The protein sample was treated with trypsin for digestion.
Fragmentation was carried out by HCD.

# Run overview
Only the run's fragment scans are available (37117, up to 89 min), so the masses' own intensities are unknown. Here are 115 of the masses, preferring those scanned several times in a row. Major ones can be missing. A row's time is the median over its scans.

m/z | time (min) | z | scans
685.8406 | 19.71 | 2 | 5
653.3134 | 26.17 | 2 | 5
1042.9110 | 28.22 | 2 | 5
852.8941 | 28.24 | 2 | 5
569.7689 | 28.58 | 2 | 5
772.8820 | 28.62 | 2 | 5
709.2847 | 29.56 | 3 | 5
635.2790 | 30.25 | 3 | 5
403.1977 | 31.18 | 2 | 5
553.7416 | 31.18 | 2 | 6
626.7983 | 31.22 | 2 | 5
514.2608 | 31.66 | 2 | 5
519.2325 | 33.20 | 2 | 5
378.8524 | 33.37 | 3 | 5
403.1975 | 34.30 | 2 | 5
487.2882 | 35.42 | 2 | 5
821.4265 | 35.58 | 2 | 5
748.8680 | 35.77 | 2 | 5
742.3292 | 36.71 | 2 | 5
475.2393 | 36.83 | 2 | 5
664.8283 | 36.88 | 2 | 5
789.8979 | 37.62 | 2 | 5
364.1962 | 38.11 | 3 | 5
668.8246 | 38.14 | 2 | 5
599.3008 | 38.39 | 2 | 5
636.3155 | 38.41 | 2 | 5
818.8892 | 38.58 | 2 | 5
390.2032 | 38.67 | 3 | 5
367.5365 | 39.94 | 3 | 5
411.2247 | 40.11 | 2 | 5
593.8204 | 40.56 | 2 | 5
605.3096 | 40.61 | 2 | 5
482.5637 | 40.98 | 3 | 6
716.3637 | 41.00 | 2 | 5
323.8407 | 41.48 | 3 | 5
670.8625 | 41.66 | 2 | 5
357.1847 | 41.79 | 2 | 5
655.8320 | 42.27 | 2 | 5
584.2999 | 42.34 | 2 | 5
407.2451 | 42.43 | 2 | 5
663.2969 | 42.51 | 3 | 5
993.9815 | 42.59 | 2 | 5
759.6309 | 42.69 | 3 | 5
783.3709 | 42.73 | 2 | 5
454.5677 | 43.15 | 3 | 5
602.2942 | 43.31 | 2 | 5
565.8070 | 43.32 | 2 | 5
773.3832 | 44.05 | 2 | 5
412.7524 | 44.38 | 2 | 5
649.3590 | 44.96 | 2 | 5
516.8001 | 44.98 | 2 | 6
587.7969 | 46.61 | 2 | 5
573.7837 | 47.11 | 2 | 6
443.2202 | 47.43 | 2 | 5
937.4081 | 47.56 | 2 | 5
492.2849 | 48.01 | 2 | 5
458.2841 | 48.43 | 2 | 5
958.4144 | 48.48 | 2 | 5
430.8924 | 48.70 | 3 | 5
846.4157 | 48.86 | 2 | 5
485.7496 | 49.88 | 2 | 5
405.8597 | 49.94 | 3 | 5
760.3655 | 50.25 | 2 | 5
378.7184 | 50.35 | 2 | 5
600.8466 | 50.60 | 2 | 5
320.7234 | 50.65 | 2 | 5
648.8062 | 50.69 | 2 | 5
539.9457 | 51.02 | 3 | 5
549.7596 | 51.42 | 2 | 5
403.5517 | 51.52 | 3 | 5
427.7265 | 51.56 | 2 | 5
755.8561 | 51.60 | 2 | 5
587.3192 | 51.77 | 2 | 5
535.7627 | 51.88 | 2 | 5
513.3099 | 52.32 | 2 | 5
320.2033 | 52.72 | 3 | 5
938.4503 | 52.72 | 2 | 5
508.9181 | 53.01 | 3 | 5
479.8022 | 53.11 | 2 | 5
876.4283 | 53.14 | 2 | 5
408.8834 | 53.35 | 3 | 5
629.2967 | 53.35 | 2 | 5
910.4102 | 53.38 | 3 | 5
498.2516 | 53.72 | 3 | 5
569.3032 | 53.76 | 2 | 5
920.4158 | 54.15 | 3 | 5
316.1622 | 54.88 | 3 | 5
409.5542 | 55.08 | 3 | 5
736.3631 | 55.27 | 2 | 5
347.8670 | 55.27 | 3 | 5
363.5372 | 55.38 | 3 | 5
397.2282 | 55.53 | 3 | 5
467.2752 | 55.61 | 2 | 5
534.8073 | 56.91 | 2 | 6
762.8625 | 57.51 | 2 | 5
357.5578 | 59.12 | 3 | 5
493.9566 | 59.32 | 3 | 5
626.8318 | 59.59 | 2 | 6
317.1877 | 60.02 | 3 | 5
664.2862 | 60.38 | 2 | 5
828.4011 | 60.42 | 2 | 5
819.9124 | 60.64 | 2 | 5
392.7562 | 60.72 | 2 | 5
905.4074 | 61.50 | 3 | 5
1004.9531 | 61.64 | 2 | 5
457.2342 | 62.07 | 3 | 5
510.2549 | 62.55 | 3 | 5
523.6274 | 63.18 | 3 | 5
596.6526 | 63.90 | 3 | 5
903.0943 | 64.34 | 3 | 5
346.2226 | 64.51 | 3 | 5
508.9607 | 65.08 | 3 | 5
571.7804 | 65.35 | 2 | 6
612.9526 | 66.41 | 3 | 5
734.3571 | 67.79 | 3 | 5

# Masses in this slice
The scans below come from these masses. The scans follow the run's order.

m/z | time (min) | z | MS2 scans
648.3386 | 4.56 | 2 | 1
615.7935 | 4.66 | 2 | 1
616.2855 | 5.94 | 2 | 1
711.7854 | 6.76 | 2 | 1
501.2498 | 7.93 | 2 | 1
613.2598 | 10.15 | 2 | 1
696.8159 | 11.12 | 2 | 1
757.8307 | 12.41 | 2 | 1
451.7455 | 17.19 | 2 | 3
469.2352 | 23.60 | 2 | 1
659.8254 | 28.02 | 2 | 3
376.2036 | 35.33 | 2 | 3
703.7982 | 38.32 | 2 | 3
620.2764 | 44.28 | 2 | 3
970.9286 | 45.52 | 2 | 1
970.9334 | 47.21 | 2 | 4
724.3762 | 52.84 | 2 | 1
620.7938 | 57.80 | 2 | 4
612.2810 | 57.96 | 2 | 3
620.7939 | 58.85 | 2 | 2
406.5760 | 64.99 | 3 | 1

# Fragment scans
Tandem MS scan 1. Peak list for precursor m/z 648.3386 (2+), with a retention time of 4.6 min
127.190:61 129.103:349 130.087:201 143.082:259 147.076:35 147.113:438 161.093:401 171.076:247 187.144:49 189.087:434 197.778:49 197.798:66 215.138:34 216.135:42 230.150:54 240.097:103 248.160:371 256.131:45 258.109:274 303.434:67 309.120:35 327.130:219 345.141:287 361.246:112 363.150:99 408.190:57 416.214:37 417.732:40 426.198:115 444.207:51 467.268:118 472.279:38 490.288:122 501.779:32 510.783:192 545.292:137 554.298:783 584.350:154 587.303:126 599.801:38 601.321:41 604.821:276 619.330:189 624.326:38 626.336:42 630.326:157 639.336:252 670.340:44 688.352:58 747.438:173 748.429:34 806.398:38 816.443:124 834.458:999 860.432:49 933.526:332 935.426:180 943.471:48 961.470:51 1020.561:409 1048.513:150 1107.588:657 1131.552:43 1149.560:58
Matched peaks: 129.103 -> y1-H2O, 130.087 -> y1-NH3, 147.113 -> y1, 161.093 -> a2, 171.076 -> b2-H2O, 187.144 -> LT-CO internal, 189.087 -> b2, 215.138 -> LT internal, 216.135 -> SK internal, 230.150 -> y2-H2O, 248.160 -> y2, 258.109 -> b3-H2O, 345.141 -> b4-H2O, 361.246 -> y3, 363.150 -> b4, 417.732 -> y7++, 444.207 -> b5-H2O, 467.268 -> y8++, 472.279 -> y4-H2O, 490.288 -> y4, 501.779 -> y9-H2O++, 510.783 -> y9++, 545.292 -> y10-H2O++, 554.298 -> y10++, 601.321 -> y5-H2O, 604.821 -> y11++, 619.330 -> y5, 639.336 -> p-H2O++, 806.398 -> b8, 816.443 -> y7-H2O, 834.458 -> y7, 933.526 -> y8, 935.426 -> b9, 1020.561 -> y9, 1048.513 -> b10, 1107.588 -> y10, 1131.552 -> b11-H2O, 1149.560 -> b11
Hits: {"STSSVSKEELTK": "99%"}

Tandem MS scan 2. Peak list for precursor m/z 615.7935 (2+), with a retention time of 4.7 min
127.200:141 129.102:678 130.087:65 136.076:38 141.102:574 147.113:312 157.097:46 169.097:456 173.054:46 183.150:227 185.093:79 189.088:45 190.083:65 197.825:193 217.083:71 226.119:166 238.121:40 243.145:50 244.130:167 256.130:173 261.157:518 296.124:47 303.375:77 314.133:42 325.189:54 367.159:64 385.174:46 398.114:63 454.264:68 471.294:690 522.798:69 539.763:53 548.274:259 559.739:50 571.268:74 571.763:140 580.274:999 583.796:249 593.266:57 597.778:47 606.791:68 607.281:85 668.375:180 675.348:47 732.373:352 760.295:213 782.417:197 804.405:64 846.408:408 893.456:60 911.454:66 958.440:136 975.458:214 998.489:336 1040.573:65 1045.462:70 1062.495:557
Matched peaks: 129.102 -> y1-H2O, 130.087 -> y1-NH3, 141.102 -> a2, 147.113 -> y1, 157.097 -> PS-CO internal, 169.097 -> b2, 185.093 -> PS internal, 189.088 -> SE-CO internal, 217.083 -> SE internal, 238.121 -> b3-H2O, 243.145 -> y2-H2O, 244.130 -> y2-NH3, 256.130 -> b3, 261.157 -> y2, 296.124 -> PSE-H2O internal, 314.133 -> PSE internal, 325.189 -> PIN internal, 367.159 -> b4-H2O, 385.174 -> b4, 454.264 -> y4-NH3, 471.294 -> y4, 548.274 -> y11-CH4SO++, 571.268 -> y11-H2O++, 571.763 -> y11-NH3++, 580.274 -> y11++, 583.796 -> p-CH4SO++, 606.791 -> p-H2O++, 607.281 -> p-NH3++, 668.375 -> y7-CH4SO, 675.348 -> y6, 732.373 -> y7, 760.295 -> b8, 782.417 -> y8-CH4SO, 846.408 -> y8, 911.454 -> y9-CH4SO, 958.440 -> y9-NH3, 975.458 -> y9, 998.489 -> y10-CH4SO, 1045.462 -> y10-NH3, 1062.495 -> y10
Hits: {"APSENGGM[Oxidation]PINK": "99%"}

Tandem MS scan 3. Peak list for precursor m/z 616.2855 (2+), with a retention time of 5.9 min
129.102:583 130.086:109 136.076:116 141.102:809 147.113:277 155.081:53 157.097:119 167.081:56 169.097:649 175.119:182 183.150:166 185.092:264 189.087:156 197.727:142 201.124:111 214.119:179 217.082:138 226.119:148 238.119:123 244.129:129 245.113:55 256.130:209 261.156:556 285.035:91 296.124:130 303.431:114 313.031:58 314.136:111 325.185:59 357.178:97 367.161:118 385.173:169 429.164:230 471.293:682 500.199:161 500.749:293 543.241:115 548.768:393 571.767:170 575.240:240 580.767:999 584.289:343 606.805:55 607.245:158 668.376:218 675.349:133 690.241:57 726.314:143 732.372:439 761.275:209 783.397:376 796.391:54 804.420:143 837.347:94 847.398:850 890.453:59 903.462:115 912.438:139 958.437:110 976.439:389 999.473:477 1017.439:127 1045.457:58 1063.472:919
Compared with scan 2, this peptide measures about 0.98 Da heavier. Shared peaks include scan 2's b2, b3, b4, y1, y2, y4, y6 and y7. Moved by the same mass, divided by the ion's charge: that scan's b8 to 761.275, y8 to 847.398, y9 to 976.439, y10 to 1063.472, y11++ to 580.767.
Matched peaks: 129.102 -> y1-H2O, 130.086 -> y1-NH3, 141.102 -> a2, 147.113 -> y1, 157.097 -> PS-CO internal, 167.081 -> PS-H2O internal, 169.097 -> b2, 185.092 -> PS internal, 189.087 -> SE-CO internal, 217.082 -> SE internal, 238.119 -> b3-H2O, 244.129 -> y2-NH3, 256.130 -> b3, 261.156 -> y2, 296.124 -> PSE-H2O internal, 314.136 -> PSE internal, 325.185 -> PIN internal, 357.178 -> a4, 367.161 -> b4-H2O, 385.173 -> b4, 429.164 -> PSEN[Deamidated] internal, 471.293 -> y4, 500.199 -> b5, 548.768 -> y11-CH4SO++, 571.767 -> y11-H2O++, 580.767 -> y11++, 584.289 -> p-CH4SO++, 668.376 -> y7-CH4SO, 675.349 -> y6, 732.372 -> y7, 761.275 -> b8, 783.397 -> y8-CH4SO, 847.398 -> y8, 912.438 -> y9-CH4SO, 958.437 -> y9-H2O, 976.439 -> y9, 999.473 -> y10-CH4SO, 1045.457 -> y10-H2O, 1063.472 -> y10
Hits: {"APSEN[Deamidated]GGM[Oxidation]PINK": "99%"}

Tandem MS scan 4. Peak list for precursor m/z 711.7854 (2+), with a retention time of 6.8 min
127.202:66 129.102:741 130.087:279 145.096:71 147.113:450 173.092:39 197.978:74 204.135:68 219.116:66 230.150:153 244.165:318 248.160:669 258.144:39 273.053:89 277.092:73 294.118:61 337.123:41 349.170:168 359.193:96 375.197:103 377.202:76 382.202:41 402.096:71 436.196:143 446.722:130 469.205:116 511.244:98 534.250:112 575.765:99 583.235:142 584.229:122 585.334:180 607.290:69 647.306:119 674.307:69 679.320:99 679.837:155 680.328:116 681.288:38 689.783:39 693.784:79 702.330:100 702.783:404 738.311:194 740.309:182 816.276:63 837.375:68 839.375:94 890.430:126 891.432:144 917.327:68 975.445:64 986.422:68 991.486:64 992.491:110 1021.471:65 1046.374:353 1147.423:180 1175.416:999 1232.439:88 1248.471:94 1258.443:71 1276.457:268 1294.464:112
Matched peaks: 129.102 -> y1-H2O, 130.087 -> y1-NH3, 147.113 -> y1, 230.150 -> y2-H2O, 248.160 -> y2, 273.053 -> b2, 359.193 -> y3-H2O, 377.202 -> y3, 382.202 -> y6++, 402.096 -> b3, 446.722 -> y7++, 511.244 -> y8++, 575.765 -> y9++, 607.290 -> y5, 702.783 -> p-H2O++, 816.276 -> b6, 917.327 -> b7, 1021.471 -> y8, 1046.374 -> b8, 1147.423 -> a9, 1175.416 -> b9, 1248.471 -> a10, 1258.443 -> b10-H2O, 1276.457 -> b10
Hits: {"C[Pyro-carbamidomethyl]EEEERTEETK": "75%"}

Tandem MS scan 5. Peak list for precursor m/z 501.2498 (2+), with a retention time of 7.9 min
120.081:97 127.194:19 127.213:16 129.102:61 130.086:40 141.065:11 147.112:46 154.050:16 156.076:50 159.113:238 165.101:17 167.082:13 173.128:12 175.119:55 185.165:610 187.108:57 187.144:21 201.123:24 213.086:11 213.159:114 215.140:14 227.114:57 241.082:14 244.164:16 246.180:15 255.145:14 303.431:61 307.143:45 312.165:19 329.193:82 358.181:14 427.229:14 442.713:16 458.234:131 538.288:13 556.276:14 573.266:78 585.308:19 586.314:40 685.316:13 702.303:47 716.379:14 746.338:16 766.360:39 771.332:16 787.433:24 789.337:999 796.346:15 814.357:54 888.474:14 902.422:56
Matched peaks: 173.128 -> IS-CO internal, 175.119 -> y1, 185.165 -> a2, 201.123 -> IS internal, 213.159 -> b2, 255.145 -> y2-NH3, 312.165 -> y3-NH3, 329.193 -> y3, 442.713 -> y8-H2O++, 458.234 -> y4, 573.266 -> y5, 702.303 -> y6, 771.332 -> y7-H2O, 789.337 -> y7, 902.422 -> y8
Hits: {"VISEDEGPR": "99%"}

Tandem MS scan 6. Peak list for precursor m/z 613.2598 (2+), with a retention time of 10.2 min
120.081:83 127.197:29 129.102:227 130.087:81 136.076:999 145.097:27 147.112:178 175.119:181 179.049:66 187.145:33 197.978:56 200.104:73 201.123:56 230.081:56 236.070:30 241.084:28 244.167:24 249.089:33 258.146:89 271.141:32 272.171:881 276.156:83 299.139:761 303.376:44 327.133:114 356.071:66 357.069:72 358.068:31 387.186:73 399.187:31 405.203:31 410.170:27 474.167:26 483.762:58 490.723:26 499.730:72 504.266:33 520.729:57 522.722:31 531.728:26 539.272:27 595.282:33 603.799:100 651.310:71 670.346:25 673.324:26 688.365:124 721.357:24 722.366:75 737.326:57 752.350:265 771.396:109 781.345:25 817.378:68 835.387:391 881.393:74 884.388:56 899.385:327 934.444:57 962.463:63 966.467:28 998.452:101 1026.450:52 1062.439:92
Matched peaks: 129.102 -> y1-H2O, 130.087 -> y1-NH3, 136.076 -> Imm-Y, 147.112 -> y1, 249.089 -> M[Oxidation]T internal, 258.146 -> y2-H2O, 276.156 -> y2, 299.139 -> a2, 327.133 -> b2, 387.186 -> y3-H2O, 405.203 -> y3, 410.170 -> b3-CH4SO, 474.167 -> b3, 499.730 -> y8-CH4SO++, 504.266 -> y4, 522.722 -> y8-H2O++, 531.728 -> y8++, 651.310 -> y5, 752.350 -> y6, 835.387 -> y7-CH4SO, 899.385 -> y7, 998.452 -> y8-CH4SO, 1062.439 -> y8
Hits: {"YYM[Oxidation]TM[Oxidation]VEEK": "99%"}

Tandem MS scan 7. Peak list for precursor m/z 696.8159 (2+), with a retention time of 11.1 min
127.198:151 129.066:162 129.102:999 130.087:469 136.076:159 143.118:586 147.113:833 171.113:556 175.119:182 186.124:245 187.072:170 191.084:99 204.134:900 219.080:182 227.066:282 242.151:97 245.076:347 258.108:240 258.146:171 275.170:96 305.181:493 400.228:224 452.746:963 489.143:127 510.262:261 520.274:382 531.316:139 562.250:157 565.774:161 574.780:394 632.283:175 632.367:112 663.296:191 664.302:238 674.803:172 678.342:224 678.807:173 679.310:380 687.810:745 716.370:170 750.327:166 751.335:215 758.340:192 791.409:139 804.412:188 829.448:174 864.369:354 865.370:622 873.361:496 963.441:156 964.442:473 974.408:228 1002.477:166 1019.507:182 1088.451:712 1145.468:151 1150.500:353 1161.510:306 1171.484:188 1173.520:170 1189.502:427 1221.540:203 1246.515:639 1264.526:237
Matched peaks: 129.102 -> y1-H2O, 130.087 -> y1-NH3, 147.113 -> y1, 186.124 -> y2-H2O, 204.134 -> y2, 227.066 -> b2-H2O, 245.076 -> b2, 305.181 -> y3, 452.746 -> y8++, 489.143 -> b4, 510.262 -> y9++, 520.274 -> y5, 565.774 -> y10-H2O++, 574.780 -> y10++, 687.810 -> p-H2O++, 758.340 -> b6, 791.409 -> y7, 873.361 -> b7, 974.408 -> b8, 1002.477 -> y9-NH3, 1019.507 -> y9, 1088.451 -> b9, 1161.510 -> a10, 1171.484 -> b10-H2O, 1189.502 -> b10, 1246.515 -> b11
Hits: {"[Acetyl]-SDEDLRDTNTGK": "99%"}

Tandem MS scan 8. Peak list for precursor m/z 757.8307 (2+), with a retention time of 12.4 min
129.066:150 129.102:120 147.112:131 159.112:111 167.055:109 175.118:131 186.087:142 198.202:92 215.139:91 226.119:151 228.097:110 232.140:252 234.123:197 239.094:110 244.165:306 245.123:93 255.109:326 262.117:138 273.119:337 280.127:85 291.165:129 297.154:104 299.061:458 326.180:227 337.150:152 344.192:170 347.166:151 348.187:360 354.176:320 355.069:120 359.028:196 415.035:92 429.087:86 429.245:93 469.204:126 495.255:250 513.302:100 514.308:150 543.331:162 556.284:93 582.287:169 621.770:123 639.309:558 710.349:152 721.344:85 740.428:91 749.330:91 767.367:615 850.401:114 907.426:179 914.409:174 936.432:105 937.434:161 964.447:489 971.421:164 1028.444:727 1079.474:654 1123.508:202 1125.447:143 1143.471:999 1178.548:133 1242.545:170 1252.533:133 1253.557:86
Matched peaks: 129.066 -> b2, 129.102 -> y1-H2O, 147.112 -> y1, 186.087 -> b3, 245.123 -> a4, 255.109 -> b4-H2O, 262.117 -> FGG internal, 273.119 -> b4, 291.165 -> y3, 348.187 -> y4, 354.176 -> b5-H2O, 469.204 -> b6-H2O, 495.255 -> y5, 582.287 -> y6, 621.770 -> y14++, 639.309 -> y7, 710.349 -> y8, 767.367 -> y9, 850.401 -> y10-CH4SO, 907.426 -> y11-CH4SO, 914.409 -> y10, 964.447 -> y12-CH4SO, 971.421 -> y11, 1028.444 -> y12, 1079.474 -> y13-CH4SO, 1143.471 -> y13, 1178.548 -> y14-CH4SO, 1242.545 -> y14
Hits: {"GAGSVDGGM[Oxidation]GAGSFGGSK": "99%"}

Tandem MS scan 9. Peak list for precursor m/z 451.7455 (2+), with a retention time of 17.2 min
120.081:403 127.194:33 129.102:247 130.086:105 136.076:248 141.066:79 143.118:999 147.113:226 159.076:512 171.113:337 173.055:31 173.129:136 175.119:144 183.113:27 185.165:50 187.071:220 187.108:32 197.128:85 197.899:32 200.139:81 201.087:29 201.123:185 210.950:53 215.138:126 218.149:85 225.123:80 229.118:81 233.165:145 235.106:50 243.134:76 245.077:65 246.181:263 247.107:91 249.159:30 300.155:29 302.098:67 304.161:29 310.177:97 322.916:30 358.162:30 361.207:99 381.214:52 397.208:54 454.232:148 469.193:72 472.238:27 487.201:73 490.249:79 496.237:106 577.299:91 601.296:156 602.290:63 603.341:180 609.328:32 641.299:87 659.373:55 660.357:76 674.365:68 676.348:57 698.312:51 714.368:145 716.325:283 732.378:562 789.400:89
Matched peaks: 129.102 -> y1-H2O, 130.086 -> y1-NH3, 143.118 -> a2, 147.113 -> y1, 171.113 -> b2, 246.181 -> y2, 300.155 -> b3, 358.162 -> LED internal, 361.207 -> y3, 472.238 -> y4-H2O, 487.201 -> ELED internal, 490.249 -> y4, 714.368 -> y6-H2O, 732.378 -> y6
Hits: {"AVELEDVK": "99%"}

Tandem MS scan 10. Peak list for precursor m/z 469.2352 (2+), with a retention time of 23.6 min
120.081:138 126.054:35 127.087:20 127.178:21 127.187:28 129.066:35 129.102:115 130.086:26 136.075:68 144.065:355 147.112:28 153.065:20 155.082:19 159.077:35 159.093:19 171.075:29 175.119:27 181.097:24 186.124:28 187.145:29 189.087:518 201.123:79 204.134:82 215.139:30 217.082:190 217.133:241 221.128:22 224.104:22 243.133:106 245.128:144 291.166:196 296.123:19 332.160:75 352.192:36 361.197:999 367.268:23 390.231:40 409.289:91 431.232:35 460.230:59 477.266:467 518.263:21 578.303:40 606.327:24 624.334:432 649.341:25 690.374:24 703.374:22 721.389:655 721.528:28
Matched peaks: 120.081 -> Imm-F, 129.102 -> y1-H2O, 130.086 -> y1-NH3, 147.112 -> y1, 186.124 -> y2-H2O, 189.087 -> a2, 204.134 -> y2, 217.082 -> b2, 217.133 -> PF-CO internal, 245.128 -> PF internal, 291.166 -> y3, 296.123 -> b3-H2O, 332.160 -> PFS internal, 352.192 -> y7-H2O++, 361.197 -> y7++, 390.231 -> y4, 431.232 -> PFSV internal, 460.230 -> p-H2O++, 477.266 -> y5, 518.263 -> PFSVS internal, 606.327 -> y6-H2O, 624.334 -> y6, 703.374 -> y7-H2O, 721.389 -> y7
Hits: {"DTPFSVSGK": "99%"}

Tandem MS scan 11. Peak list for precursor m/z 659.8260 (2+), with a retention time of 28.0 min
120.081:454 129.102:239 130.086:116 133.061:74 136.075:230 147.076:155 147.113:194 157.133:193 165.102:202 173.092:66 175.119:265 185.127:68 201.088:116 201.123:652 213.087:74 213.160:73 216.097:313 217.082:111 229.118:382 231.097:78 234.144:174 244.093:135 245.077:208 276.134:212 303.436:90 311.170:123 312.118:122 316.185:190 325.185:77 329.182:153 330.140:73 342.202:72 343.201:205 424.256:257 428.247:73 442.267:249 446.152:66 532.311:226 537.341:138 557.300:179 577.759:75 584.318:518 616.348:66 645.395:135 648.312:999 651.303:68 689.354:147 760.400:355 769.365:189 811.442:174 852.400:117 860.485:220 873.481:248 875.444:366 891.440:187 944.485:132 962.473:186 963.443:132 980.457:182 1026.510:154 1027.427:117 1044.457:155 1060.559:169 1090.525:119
Matched peaks: 175.119 -> y1, 201.123 -> a2, 229.118 -> b2, 311.170 -> ISQ-H2O internal, 325.185 -> NLP internal, 329.182 -> ISQ internal, 330.140 -> SQN internal, 584.318 -> y5-CH4SO, 648.312 -> y5, 811.442 -> y7-CH4SO, 875.444 -> y7, 1090.525 -> y9
Hits: {"DISQNLPM[Oxidation]QTR": "40%"}

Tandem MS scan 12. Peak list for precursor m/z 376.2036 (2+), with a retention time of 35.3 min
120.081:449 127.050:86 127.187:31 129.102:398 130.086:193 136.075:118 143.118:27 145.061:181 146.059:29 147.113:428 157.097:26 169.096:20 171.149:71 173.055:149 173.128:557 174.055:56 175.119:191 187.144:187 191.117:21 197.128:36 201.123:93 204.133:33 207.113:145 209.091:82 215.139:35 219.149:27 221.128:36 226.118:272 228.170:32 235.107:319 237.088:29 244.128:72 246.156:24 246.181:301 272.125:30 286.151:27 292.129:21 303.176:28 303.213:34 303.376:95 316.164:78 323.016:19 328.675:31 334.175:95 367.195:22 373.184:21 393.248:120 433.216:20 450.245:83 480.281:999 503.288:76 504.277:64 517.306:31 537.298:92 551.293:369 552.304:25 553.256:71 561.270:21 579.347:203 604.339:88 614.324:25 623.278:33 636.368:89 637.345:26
Matched peaks: 120.081 -> Imm-F, 129.102 -> y1-H2O, 130.086 -> y1-NH3, 145.061 -> a2, 147.113 -> y1, 157.097 -> GV internal, 173.055 -> b2, 207.113 -> SF-CO internal, 228.170 -> y2-H2O, 235.107 -> SF internal, 244.128 -> a3, 246.181 -> y2, 272.125 -> b3, 316.164 -> VSF-H2O internal, 334.175 -> VSF internal, 367.195 -> p-H2O++, 393.248 -> y3, 480.281 -> y4, 579.347 -> y5, 636.368 -> y6
Hits: {"DGVSFVK": "99%"}

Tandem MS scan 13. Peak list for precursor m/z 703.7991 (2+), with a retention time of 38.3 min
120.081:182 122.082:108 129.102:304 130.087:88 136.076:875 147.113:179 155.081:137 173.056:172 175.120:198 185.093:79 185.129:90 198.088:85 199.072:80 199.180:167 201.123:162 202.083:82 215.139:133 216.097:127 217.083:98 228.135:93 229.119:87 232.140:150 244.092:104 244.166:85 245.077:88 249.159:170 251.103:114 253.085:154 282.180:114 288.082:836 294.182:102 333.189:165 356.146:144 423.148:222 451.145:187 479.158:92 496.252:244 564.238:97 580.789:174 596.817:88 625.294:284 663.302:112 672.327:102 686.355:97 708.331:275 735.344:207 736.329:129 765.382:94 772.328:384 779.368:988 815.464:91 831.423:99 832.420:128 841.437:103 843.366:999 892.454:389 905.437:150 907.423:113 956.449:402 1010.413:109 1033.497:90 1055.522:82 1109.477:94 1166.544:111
Matched peaks: 136.076 -> Imm-Y, 173.056 -> b2, 175.120 -> y1, 232.140 -> y2, 288.082 -> b3, 333.189 -> y3, 423.148 -> a4, 451.145 -> b4, 496.252 -> y4, 625.294 -> y5, 708.331 -> y6-CH4SO, 772.328 -> y6, 779.368 -> y7-CH4SO, 843.366 -> y7, 892.454 -> y8-CH4SO, 956.449 -> y8, 1010.413 -> b9-CH4SO, 1055.522 -> y9-CH4SO
Hits: {"DGDYLAM[Oxidation]EYTGR": "99%"}

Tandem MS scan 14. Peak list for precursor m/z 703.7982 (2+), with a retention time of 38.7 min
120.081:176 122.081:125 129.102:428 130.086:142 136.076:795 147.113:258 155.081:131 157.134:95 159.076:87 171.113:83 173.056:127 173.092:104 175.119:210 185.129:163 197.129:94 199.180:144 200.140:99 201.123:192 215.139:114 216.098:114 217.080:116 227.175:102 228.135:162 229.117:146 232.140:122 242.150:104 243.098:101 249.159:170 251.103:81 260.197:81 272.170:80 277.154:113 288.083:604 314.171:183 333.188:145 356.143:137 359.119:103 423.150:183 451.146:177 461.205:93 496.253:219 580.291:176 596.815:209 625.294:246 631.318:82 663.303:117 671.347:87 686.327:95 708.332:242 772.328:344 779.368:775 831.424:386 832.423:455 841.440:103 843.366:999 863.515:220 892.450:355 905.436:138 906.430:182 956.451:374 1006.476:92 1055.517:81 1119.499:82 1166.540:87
The same precursor as scan 13 and at about the same time. The peaks in common include that scan's y1, y2, y3, y4, y5, y6, y7 and y8.
Matched peaks: 136.076 -> Imm-Y, 173.056 -> b2, 175.119 -> y1, 232.140 -> y2, 288.083 -> b3, 333.188 -> y3, 423.150 -> a4, 451.146 -> b4, 461.205 -> LAM[Oxidation]E internal, 496.253 -> y4, 625.294 -> y5, 708.332 -> y6-CH4SO, 772.328 -> y6, 779.368 -> y7-CH4SO, 843.366 -> y7, 892.450 -> y8-CH4SO, 956.451 -> y8, 1055.517 -> y9-CH4SO
Hits: {"DGDYLAM[Oxidation]EYTGR": "99%"}

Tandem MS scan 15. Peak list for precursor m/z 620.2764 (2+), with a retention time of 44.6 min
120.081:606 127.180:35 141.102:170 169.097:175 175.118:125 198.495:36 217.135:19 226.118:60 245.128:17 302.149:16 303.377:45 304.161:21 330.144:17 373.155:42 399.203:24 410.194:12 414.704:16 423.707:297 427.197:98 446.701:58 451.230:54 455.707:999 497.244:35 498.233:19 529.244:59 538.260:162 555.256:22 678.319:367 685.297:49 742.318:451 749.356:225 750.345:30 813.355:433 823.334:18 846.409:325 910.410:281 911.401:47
Matched peaks: 120.081 -> Imm-F, 141.102 -> PA-CO internal, 169.097 -> PA internal, 175.118 -> y1, 217.135 -> FP-CO internal, 226.118 -> PAG internal, 245.128 -> FP internal, 302.149 -> a3, 304.161 -> y2, 330.144 -> b3, 373.155 -> PAGM[Oxidation] internal, 399.203 -> a4, 423.707 -> y8-CH4SO++, 427.197 -> b4, 446.701 -> y8-H2O++, 451.230 -> y3, 455.707 -> y8++, 497.244 -> y9-CH4SO++, 498.233 -> b5, 529.244 -> y9++, 538.260 -> y4, 555.256 -> b6, 678.319 -> y6-CH4SO, 685.297 -> y5, 742.318 -> y6, 749.356 -> y7-CH4SO, 813.355 -> y7, 846.409 -> y8-CH4SO, 910.410 -> y8
Hits: {"[Gln->pyro-Glu]-QAFPAGM[Oxidation]SFER": "99%"}

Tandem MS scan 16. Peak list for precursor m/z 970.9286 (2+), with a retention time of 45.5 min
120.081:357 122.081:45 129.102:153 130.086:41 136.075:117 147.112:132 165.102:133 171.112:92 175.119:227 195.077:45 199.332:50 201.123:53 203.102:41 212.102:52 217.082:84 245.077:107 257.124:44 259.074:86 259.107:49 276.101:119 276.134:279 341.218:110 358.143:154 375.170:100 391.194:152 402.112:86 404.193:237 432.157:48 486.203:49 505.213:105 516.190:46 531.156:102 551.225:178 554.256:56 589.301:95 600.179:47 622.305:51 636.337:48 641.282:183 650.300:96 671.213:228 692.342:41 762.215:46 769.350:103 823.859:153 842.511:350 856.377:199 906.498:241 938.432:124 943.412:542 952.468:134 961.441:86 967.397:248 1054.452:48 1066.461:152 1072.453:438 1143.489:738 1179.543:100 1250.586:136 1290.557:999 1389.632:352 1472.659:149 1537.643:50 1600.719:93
Matched peaks: 120.081 -> Imm-F, 136.075 -> Imm-Y, 175.119 -> y1, 217.082 -> ES internal, 257.124 -> QQ internal, 259.107 -> b2-NH3, 276.101 -> QM[Oxidation] internal, 276.134 -> b2, 375.170 -> QM[Oxidation]V internal, 391.194 -> y3, 404.193 -> b3, 551.225 -> b4, 554.256 -> y4, 622.305 -> a5, 641.282 -> y5, 650.300 -> b5, 769.350 -> y6, 823.859 -> y14-H2O++, 856.377 -> y7, 938.432 -> p-CH4SO++, 943.412 -> y8, 1054.452 -> y9-H2O, 1066.461 -> b9-H2O, 1072.453 -> y9, 1143.489 -> y10, 1290.557 -> y11, 1389.632 -> y12, 1472.659 -> y13-CH4SO, 1600.719 -> y14-CH4SO
Hits: {"FQQM[Oxidation]VFAESSQSYSER selected as M+1": "99%"}

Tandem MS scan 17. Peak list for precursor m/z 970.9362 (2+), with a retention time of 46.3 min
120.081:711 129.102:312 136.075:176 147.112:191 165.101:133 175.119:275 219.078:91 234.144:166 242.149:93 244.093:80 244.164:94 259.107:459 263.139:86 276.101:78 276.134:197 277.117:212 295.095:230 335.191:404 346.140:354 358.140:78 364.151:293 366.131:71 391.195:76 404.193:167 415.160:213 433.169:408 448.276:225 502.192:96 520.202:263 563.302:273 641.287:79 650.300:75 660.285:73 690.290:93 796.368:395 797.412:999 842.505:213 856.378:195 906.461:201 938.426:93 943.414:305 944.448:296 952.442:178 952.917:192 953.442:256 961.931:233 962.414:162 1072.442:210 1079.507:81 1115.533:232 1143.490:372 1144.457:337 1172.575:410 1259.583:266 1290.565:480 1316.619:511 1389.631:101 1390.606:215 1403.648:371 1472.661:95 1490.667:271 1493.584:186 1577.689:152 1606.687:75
Matched peaks: 120.081 -> Imm-F, 136.075 -> Imm-Y, 175.119 -> y1, 259.107 -> b2-NH3, 276.134 -> b2, 391.195 -> y3, 404.193 -> b3, 641.287 -> y5, 650.300 -> b5, 856.378 -> y7, 938.426 -> p-CH4SO++, 943.414 -> y8, 1072.442 -> y9, 1143.490 -> y10, 1290.565 -> y11, 1389.631 -> y12, 1472.661 -> y13-CH4SO
Hits: {"FQQM[Oxidation]VFAESSQSYSER selected as M+1": "99%"}

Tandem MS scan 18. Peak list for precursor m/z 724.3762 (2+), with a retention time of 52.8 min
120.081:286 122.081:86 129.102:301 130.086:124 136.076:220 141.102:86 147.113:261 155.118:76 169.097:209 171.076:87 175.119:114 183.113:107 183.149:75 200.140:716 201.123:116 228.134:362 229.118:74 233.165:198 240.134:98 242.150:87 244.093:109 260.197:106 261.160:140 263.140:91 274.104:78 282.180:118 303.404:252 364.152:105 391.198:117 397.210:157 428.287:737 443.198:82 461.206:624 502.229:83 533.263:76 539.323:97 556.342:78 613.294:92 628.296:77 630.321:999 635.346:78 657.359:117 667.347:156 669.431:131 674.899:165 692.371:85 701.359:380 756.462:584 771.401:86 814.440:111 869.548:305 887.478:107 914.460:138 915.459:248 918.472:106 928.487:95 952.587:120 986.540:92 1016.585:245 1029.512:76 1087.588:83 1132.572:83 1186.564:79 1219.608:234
Matched peaks: 129.102 -> y1-H2O, 130.086 -> y1-NH3, 147.113 -> y1, 260.197 -> y2, 274.104 -> b3, 282.180 -> PAL internal, 428.287 -> y4, 539.323 -> y5-NH3, 556.342 -> y5, 628.296 -> b7-CH4SO, 669.431 -> y6, 756.462 -> y7, 869.548 -> y8, 952.587 -> y9-CH4SO, 1016.585 -> y9
Hits: {"GDTSAM[Oxidation]ISLQPALK": "99%"}
Another precursor seems to contribute: NISGFNLAPGQNSK [z=2] - 228.134 -> b2, 630.321 -> y6, 701.359 -> y7, 814.440 -> y8, 928.487 -> y9, 1132.572 -> y11, 1219.608 -> y12

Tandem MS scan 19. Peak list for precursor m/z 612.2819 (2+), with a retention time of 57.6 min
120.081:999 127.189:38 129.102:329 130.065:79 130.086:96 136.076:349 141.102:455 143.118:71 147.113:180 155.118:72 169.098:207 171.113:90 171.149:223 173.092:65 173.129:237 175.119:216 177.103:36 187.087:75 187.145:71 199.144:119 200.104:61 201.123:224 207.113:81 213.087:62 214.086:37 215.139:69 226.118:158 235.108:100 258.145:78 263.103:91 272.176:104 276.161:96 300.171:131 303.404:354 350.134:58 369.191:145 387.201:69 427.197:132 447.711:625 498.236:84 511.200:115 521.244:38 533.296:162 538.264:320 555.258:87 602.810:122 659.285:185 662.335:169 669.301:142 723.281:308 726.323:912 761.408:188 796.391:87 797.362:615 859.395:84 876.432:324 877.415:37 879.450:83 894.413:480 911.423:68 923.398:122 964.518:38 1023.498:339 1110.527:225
Relative to scan 15, this peptide measures about 15.99 Da lighter. Shared peaks include scan 15's b4, b5, b6, y1 and y4. Shifted by that mass, divided by the ion's charge: that scan's y5 to 669.301, y6 to 726.323, y7 to 797.362, y8 to 894.413, y8++ to 447.711.
Matched peaks: 120.081 -> Imm-F, 175.119 -> y1, 226.118 -> PAG internal, 387.201 -> AFPA internal, 427.197 -> b4, 447.711 -> y8++, 498.236 -> b5, 521.244 -> y9++, 538.264 -> y4, 555.258 -> b6, 669.301 -> y5, 726.323 -> y6, 797.362 -> y7, 894.413 -> y8
Hits: {"[Gln->pyro-Glu]-QAFPAGMSFER": "99%"}
Another precursor seems to contribute: LSFDVEGSIEK [z=2] - 147.113 -> y1, 201.123 -> b2, 533.296 -> y5, 662.335 -> y6, 761.408 -> y7, 876.432 -> y8, 1023.498 -> y9, 1110.527 -> y10

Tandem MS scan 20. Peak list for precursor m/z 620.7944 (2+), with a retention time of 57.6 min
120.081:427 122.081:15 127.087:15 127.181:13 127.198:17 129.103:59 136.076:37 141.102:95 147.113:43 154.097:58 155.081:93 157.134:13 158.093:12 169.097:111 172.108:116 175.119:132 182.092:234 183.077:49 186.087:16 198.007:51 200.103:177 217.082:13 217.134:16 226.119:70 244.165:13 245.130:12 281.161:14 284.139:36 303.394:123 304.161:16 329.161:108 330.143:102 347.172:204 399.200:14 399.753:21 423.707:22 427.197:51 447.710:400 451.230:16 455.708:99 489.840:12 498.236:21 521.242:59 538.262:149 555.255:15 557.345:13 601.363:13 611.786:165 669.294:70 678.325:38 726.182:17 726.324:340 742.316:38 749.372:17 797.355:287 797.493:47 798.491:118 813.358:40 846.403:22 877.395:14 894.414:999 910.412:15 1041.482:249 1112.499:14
Against scan 19, this peptide measures about 17.03 Da heavier. The peaks in common include scan 19's y1, y4, y6, y7, y8, y8++ and y9++.
Matched peaks: 120.081 -> Imm-F, 141.102 -> PA-CO internal, 158.093 -> y1-NH3, 169.097 -> PA internal, 172.108 -> a2, 175.119 -> y1, 182.092 -> b2-H2O, 183.077 -> b2-NH3, 200.103 -> b2, 217.134 -> FP-CO internal, 226.119 -> PAG internal, 245.130 -> FP internal, 304.161 -> y2, 329.161 -> b3-H2O, 330.143 -> b3-NH3, 347.172 -> b3, 427.197 -> b4-NH3, 447.710 -> y8++, 451.230 -> y3, 498.236 -> b5-NH3, 521.242 -> y9++, 538.262 -> y4, 555.255 -> b6-NH3, 611.786 -> p-H2O++, 726.324 -> y6, 797.355 -> y7, 877.395 -> y8-NH3, 894.414 -> y8, 1041.482 -> y9
Hits: {"QAFPAGMSFER": "99%"}

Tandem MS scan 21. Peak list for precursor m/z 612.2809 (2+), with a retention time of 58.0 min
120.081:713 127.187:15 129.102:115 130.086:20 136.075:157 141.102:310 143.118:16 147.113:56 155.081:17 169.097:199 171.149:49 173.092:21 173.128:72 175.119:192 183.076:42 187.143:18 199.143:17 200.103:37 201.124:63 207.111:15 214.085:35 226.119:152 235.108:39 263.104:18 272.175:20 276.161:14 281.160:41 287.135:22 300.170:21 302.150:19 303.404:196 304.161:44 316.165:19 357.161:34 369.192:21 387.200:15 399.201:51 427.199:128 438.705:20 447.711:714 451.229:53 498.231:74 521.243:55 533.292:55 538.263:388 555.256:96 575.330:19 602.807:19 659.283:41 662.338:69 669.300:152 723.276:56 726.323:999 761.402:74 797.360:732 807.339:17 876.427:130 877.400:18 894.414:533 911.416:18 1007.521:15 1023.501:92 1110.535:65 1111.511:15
The same precursor as scan 19 and at about the same time. Recurring here: that scan's y1, y4, y5, y6, y7, y8, y8++ and y9++.
Matched peaks: 120.081 -> Imm-F, 141.102 -> PA-CO internal, 155.081 -> a2, 169.097 -> PA internal, 175.119 -> y1, 183.076 -> b2, 207.111 -> SF-CO internal, 226.119 -> PAG internal, 235.108 -> SF internal, 287.135 -> y2-NH3, 302.150 -> a3, 304.161 -> y2, 316.165 -> AFP internal, 357.161 -> PAGM internal, 387.200 -> AFPA internal, 399.201 -> a4, 427.199 -> b4, 438.705 -> y8-H2O++, 447.711 -> y8++, 451.229 -> y3, 498.231 -> b5, 521.243 -> y9++, 538.263 -> y4, 555.256 -> b6, 669.300 -> y5, 726.323 -> y6, 797.360 -> y7, 894.414 -> y8
Hits: {"[Gln->pyro-Glu]-QAFPAGMSFER": "99%"}
Another precursor seems to contribute: LSFDVEGSIEK [z=2] - 147.113 -> y1, 201.124 -> b2, 533.292 -> y5, 662.338 -> y6, 761.402 -> y7, 876.427 -> y8, 1023.501 -> y9, 1110.535 -> y10

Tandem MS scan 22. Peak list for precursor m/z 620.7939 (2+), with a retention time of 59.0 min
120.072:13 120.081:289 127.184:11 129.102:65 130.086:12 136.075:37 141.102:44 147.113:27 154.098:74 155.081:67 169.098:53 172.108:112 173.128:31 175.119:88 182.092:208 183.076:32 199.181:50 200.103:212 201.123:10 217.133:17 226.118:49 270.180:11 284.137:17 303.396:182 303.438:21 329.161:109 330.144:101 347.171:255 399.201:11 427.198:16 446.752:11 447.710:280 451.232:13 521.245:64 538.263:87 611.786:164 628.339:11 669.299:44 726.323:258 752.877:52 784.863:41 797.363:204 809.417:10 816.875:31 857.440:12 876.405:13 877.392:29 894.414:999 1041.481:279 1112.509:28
Same precursor as scan 20. The peaks in common include scan 20's y3, y4, y6, y7, y8, y8++, y9 and y9++.
Matched peaks: 120.081 -> Imm-F, 141.102 -> PA-CO internal, 169.098 -> PA internal, 172.108 -> a2, 175.119 -> y1, 182.092 -> b2-H2O, 183.076 -> b2-NH3, 200.103 -> b2, 226.118 -> PAG internal, 329.161 -> b3-H2O, 330.144 -> b3-NH3, 347.171 -> b3, 427.198 -> b4-NH3, 447.710 -> y8++, 451.232 -> y3, 521.245 -> y9++, 538.263 -> y4, 611.786 -> p-H2O++, 669.299 -> y5, 726.323 -> y6, 797.363 -> y7, 876.405 -> y8-H2O, 877.392 -> y8-NH3, 894.414 -> y8, 1041.481 -> y9, 1112.509 -> y10
Hits: {"QAFPAGMSFER": "99%"}

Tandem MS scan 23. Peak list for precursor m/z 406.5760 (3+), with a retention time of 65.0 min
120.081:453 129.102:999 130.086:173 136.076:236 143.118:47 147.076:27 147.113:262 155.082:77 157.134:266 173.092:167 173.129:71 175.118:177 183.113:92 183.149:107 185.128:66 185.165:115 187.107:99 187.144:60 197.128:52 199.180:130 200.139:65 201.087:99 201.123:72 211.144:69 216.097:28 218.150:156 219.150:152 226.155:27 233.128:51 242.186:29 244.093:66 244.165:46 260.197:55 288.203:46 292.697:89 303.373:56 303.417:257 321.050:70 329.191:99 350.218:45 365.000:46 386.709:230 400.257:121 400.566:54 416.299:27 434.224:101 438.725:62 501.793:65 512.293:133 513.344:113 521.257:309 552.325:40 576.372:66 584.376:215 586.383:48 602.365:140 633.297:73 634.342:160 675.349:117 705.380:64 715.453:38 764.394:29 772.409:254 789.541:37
Matched peaks: 129.102 -> y1-H2O, 130.086 -> y1-NH3, 147.113 -> y1, 200.139 -> y2-H2O, 201.123 -> y2-NH3, 218.150 -> y2, 292.697 -> b6++, 400.257 -> b4, 400.566 -> p-H2O+++, 434.224 -> y4, 513.344 -> b5, 521.257 -> y5, 584.376 -> b6, 634.342 -> y6, 705.380 -> y7
Hits: {"KTGILALSSEAK": "98%"}

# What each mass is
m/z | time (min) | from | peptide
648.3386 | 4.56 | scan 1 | STSSVSKEELTK
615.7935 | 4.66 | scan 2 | APSENGGM[Oxidation]PINK
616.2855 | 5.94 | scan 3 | APSEN[Deamidated]GGM[Oxidation]PINK
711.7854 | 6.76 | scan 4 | C[Pyro-carbamidomethyl]EEEERTEETK (uncertain)
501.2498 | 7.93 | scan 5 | VISEDEGPR
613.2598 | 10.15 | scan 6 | YYM[Oxidation]TM[Oxidation]VEEK
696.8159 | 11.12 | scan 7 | [Acetyl]-SDEDLRDTNTGK
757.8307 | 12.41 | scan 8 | GAGSVDGGM[Oxidation]GAGSFGGSK
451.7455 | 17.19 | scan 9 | AVELEDVK
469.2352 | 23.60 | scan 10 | DTPFSVSGK
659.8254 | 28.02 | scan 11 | DISQNLPM[Oxidation]QTR (only a guess)
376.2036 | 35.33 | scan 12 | DGVSFVK
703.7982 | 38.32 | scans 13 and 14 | DGDYLAM[Oxidation]EYTGR
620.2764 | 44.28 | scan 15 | [Gln->pyro-Glu]-QAFPAGM[Oxidation]SFER
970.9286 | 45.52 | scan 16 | FQQM[Oxidation]VFAESSQSYSER selected as M+1
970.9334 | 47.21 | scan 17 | FQQM[Oxidation]VFAESSQSYSER selected as M+1
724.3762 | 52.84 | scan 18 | GDTSAM[Oxidation]ISLQPALK
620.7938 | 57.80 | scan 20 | QAFPAGMSFER
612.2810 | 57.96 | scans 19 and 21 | [Gln->pyro-Glu]-QAFPAGMSFER
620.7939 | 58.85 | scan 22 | QAFPAGMSFER
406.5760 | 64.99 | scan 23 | KTGILALSSEAK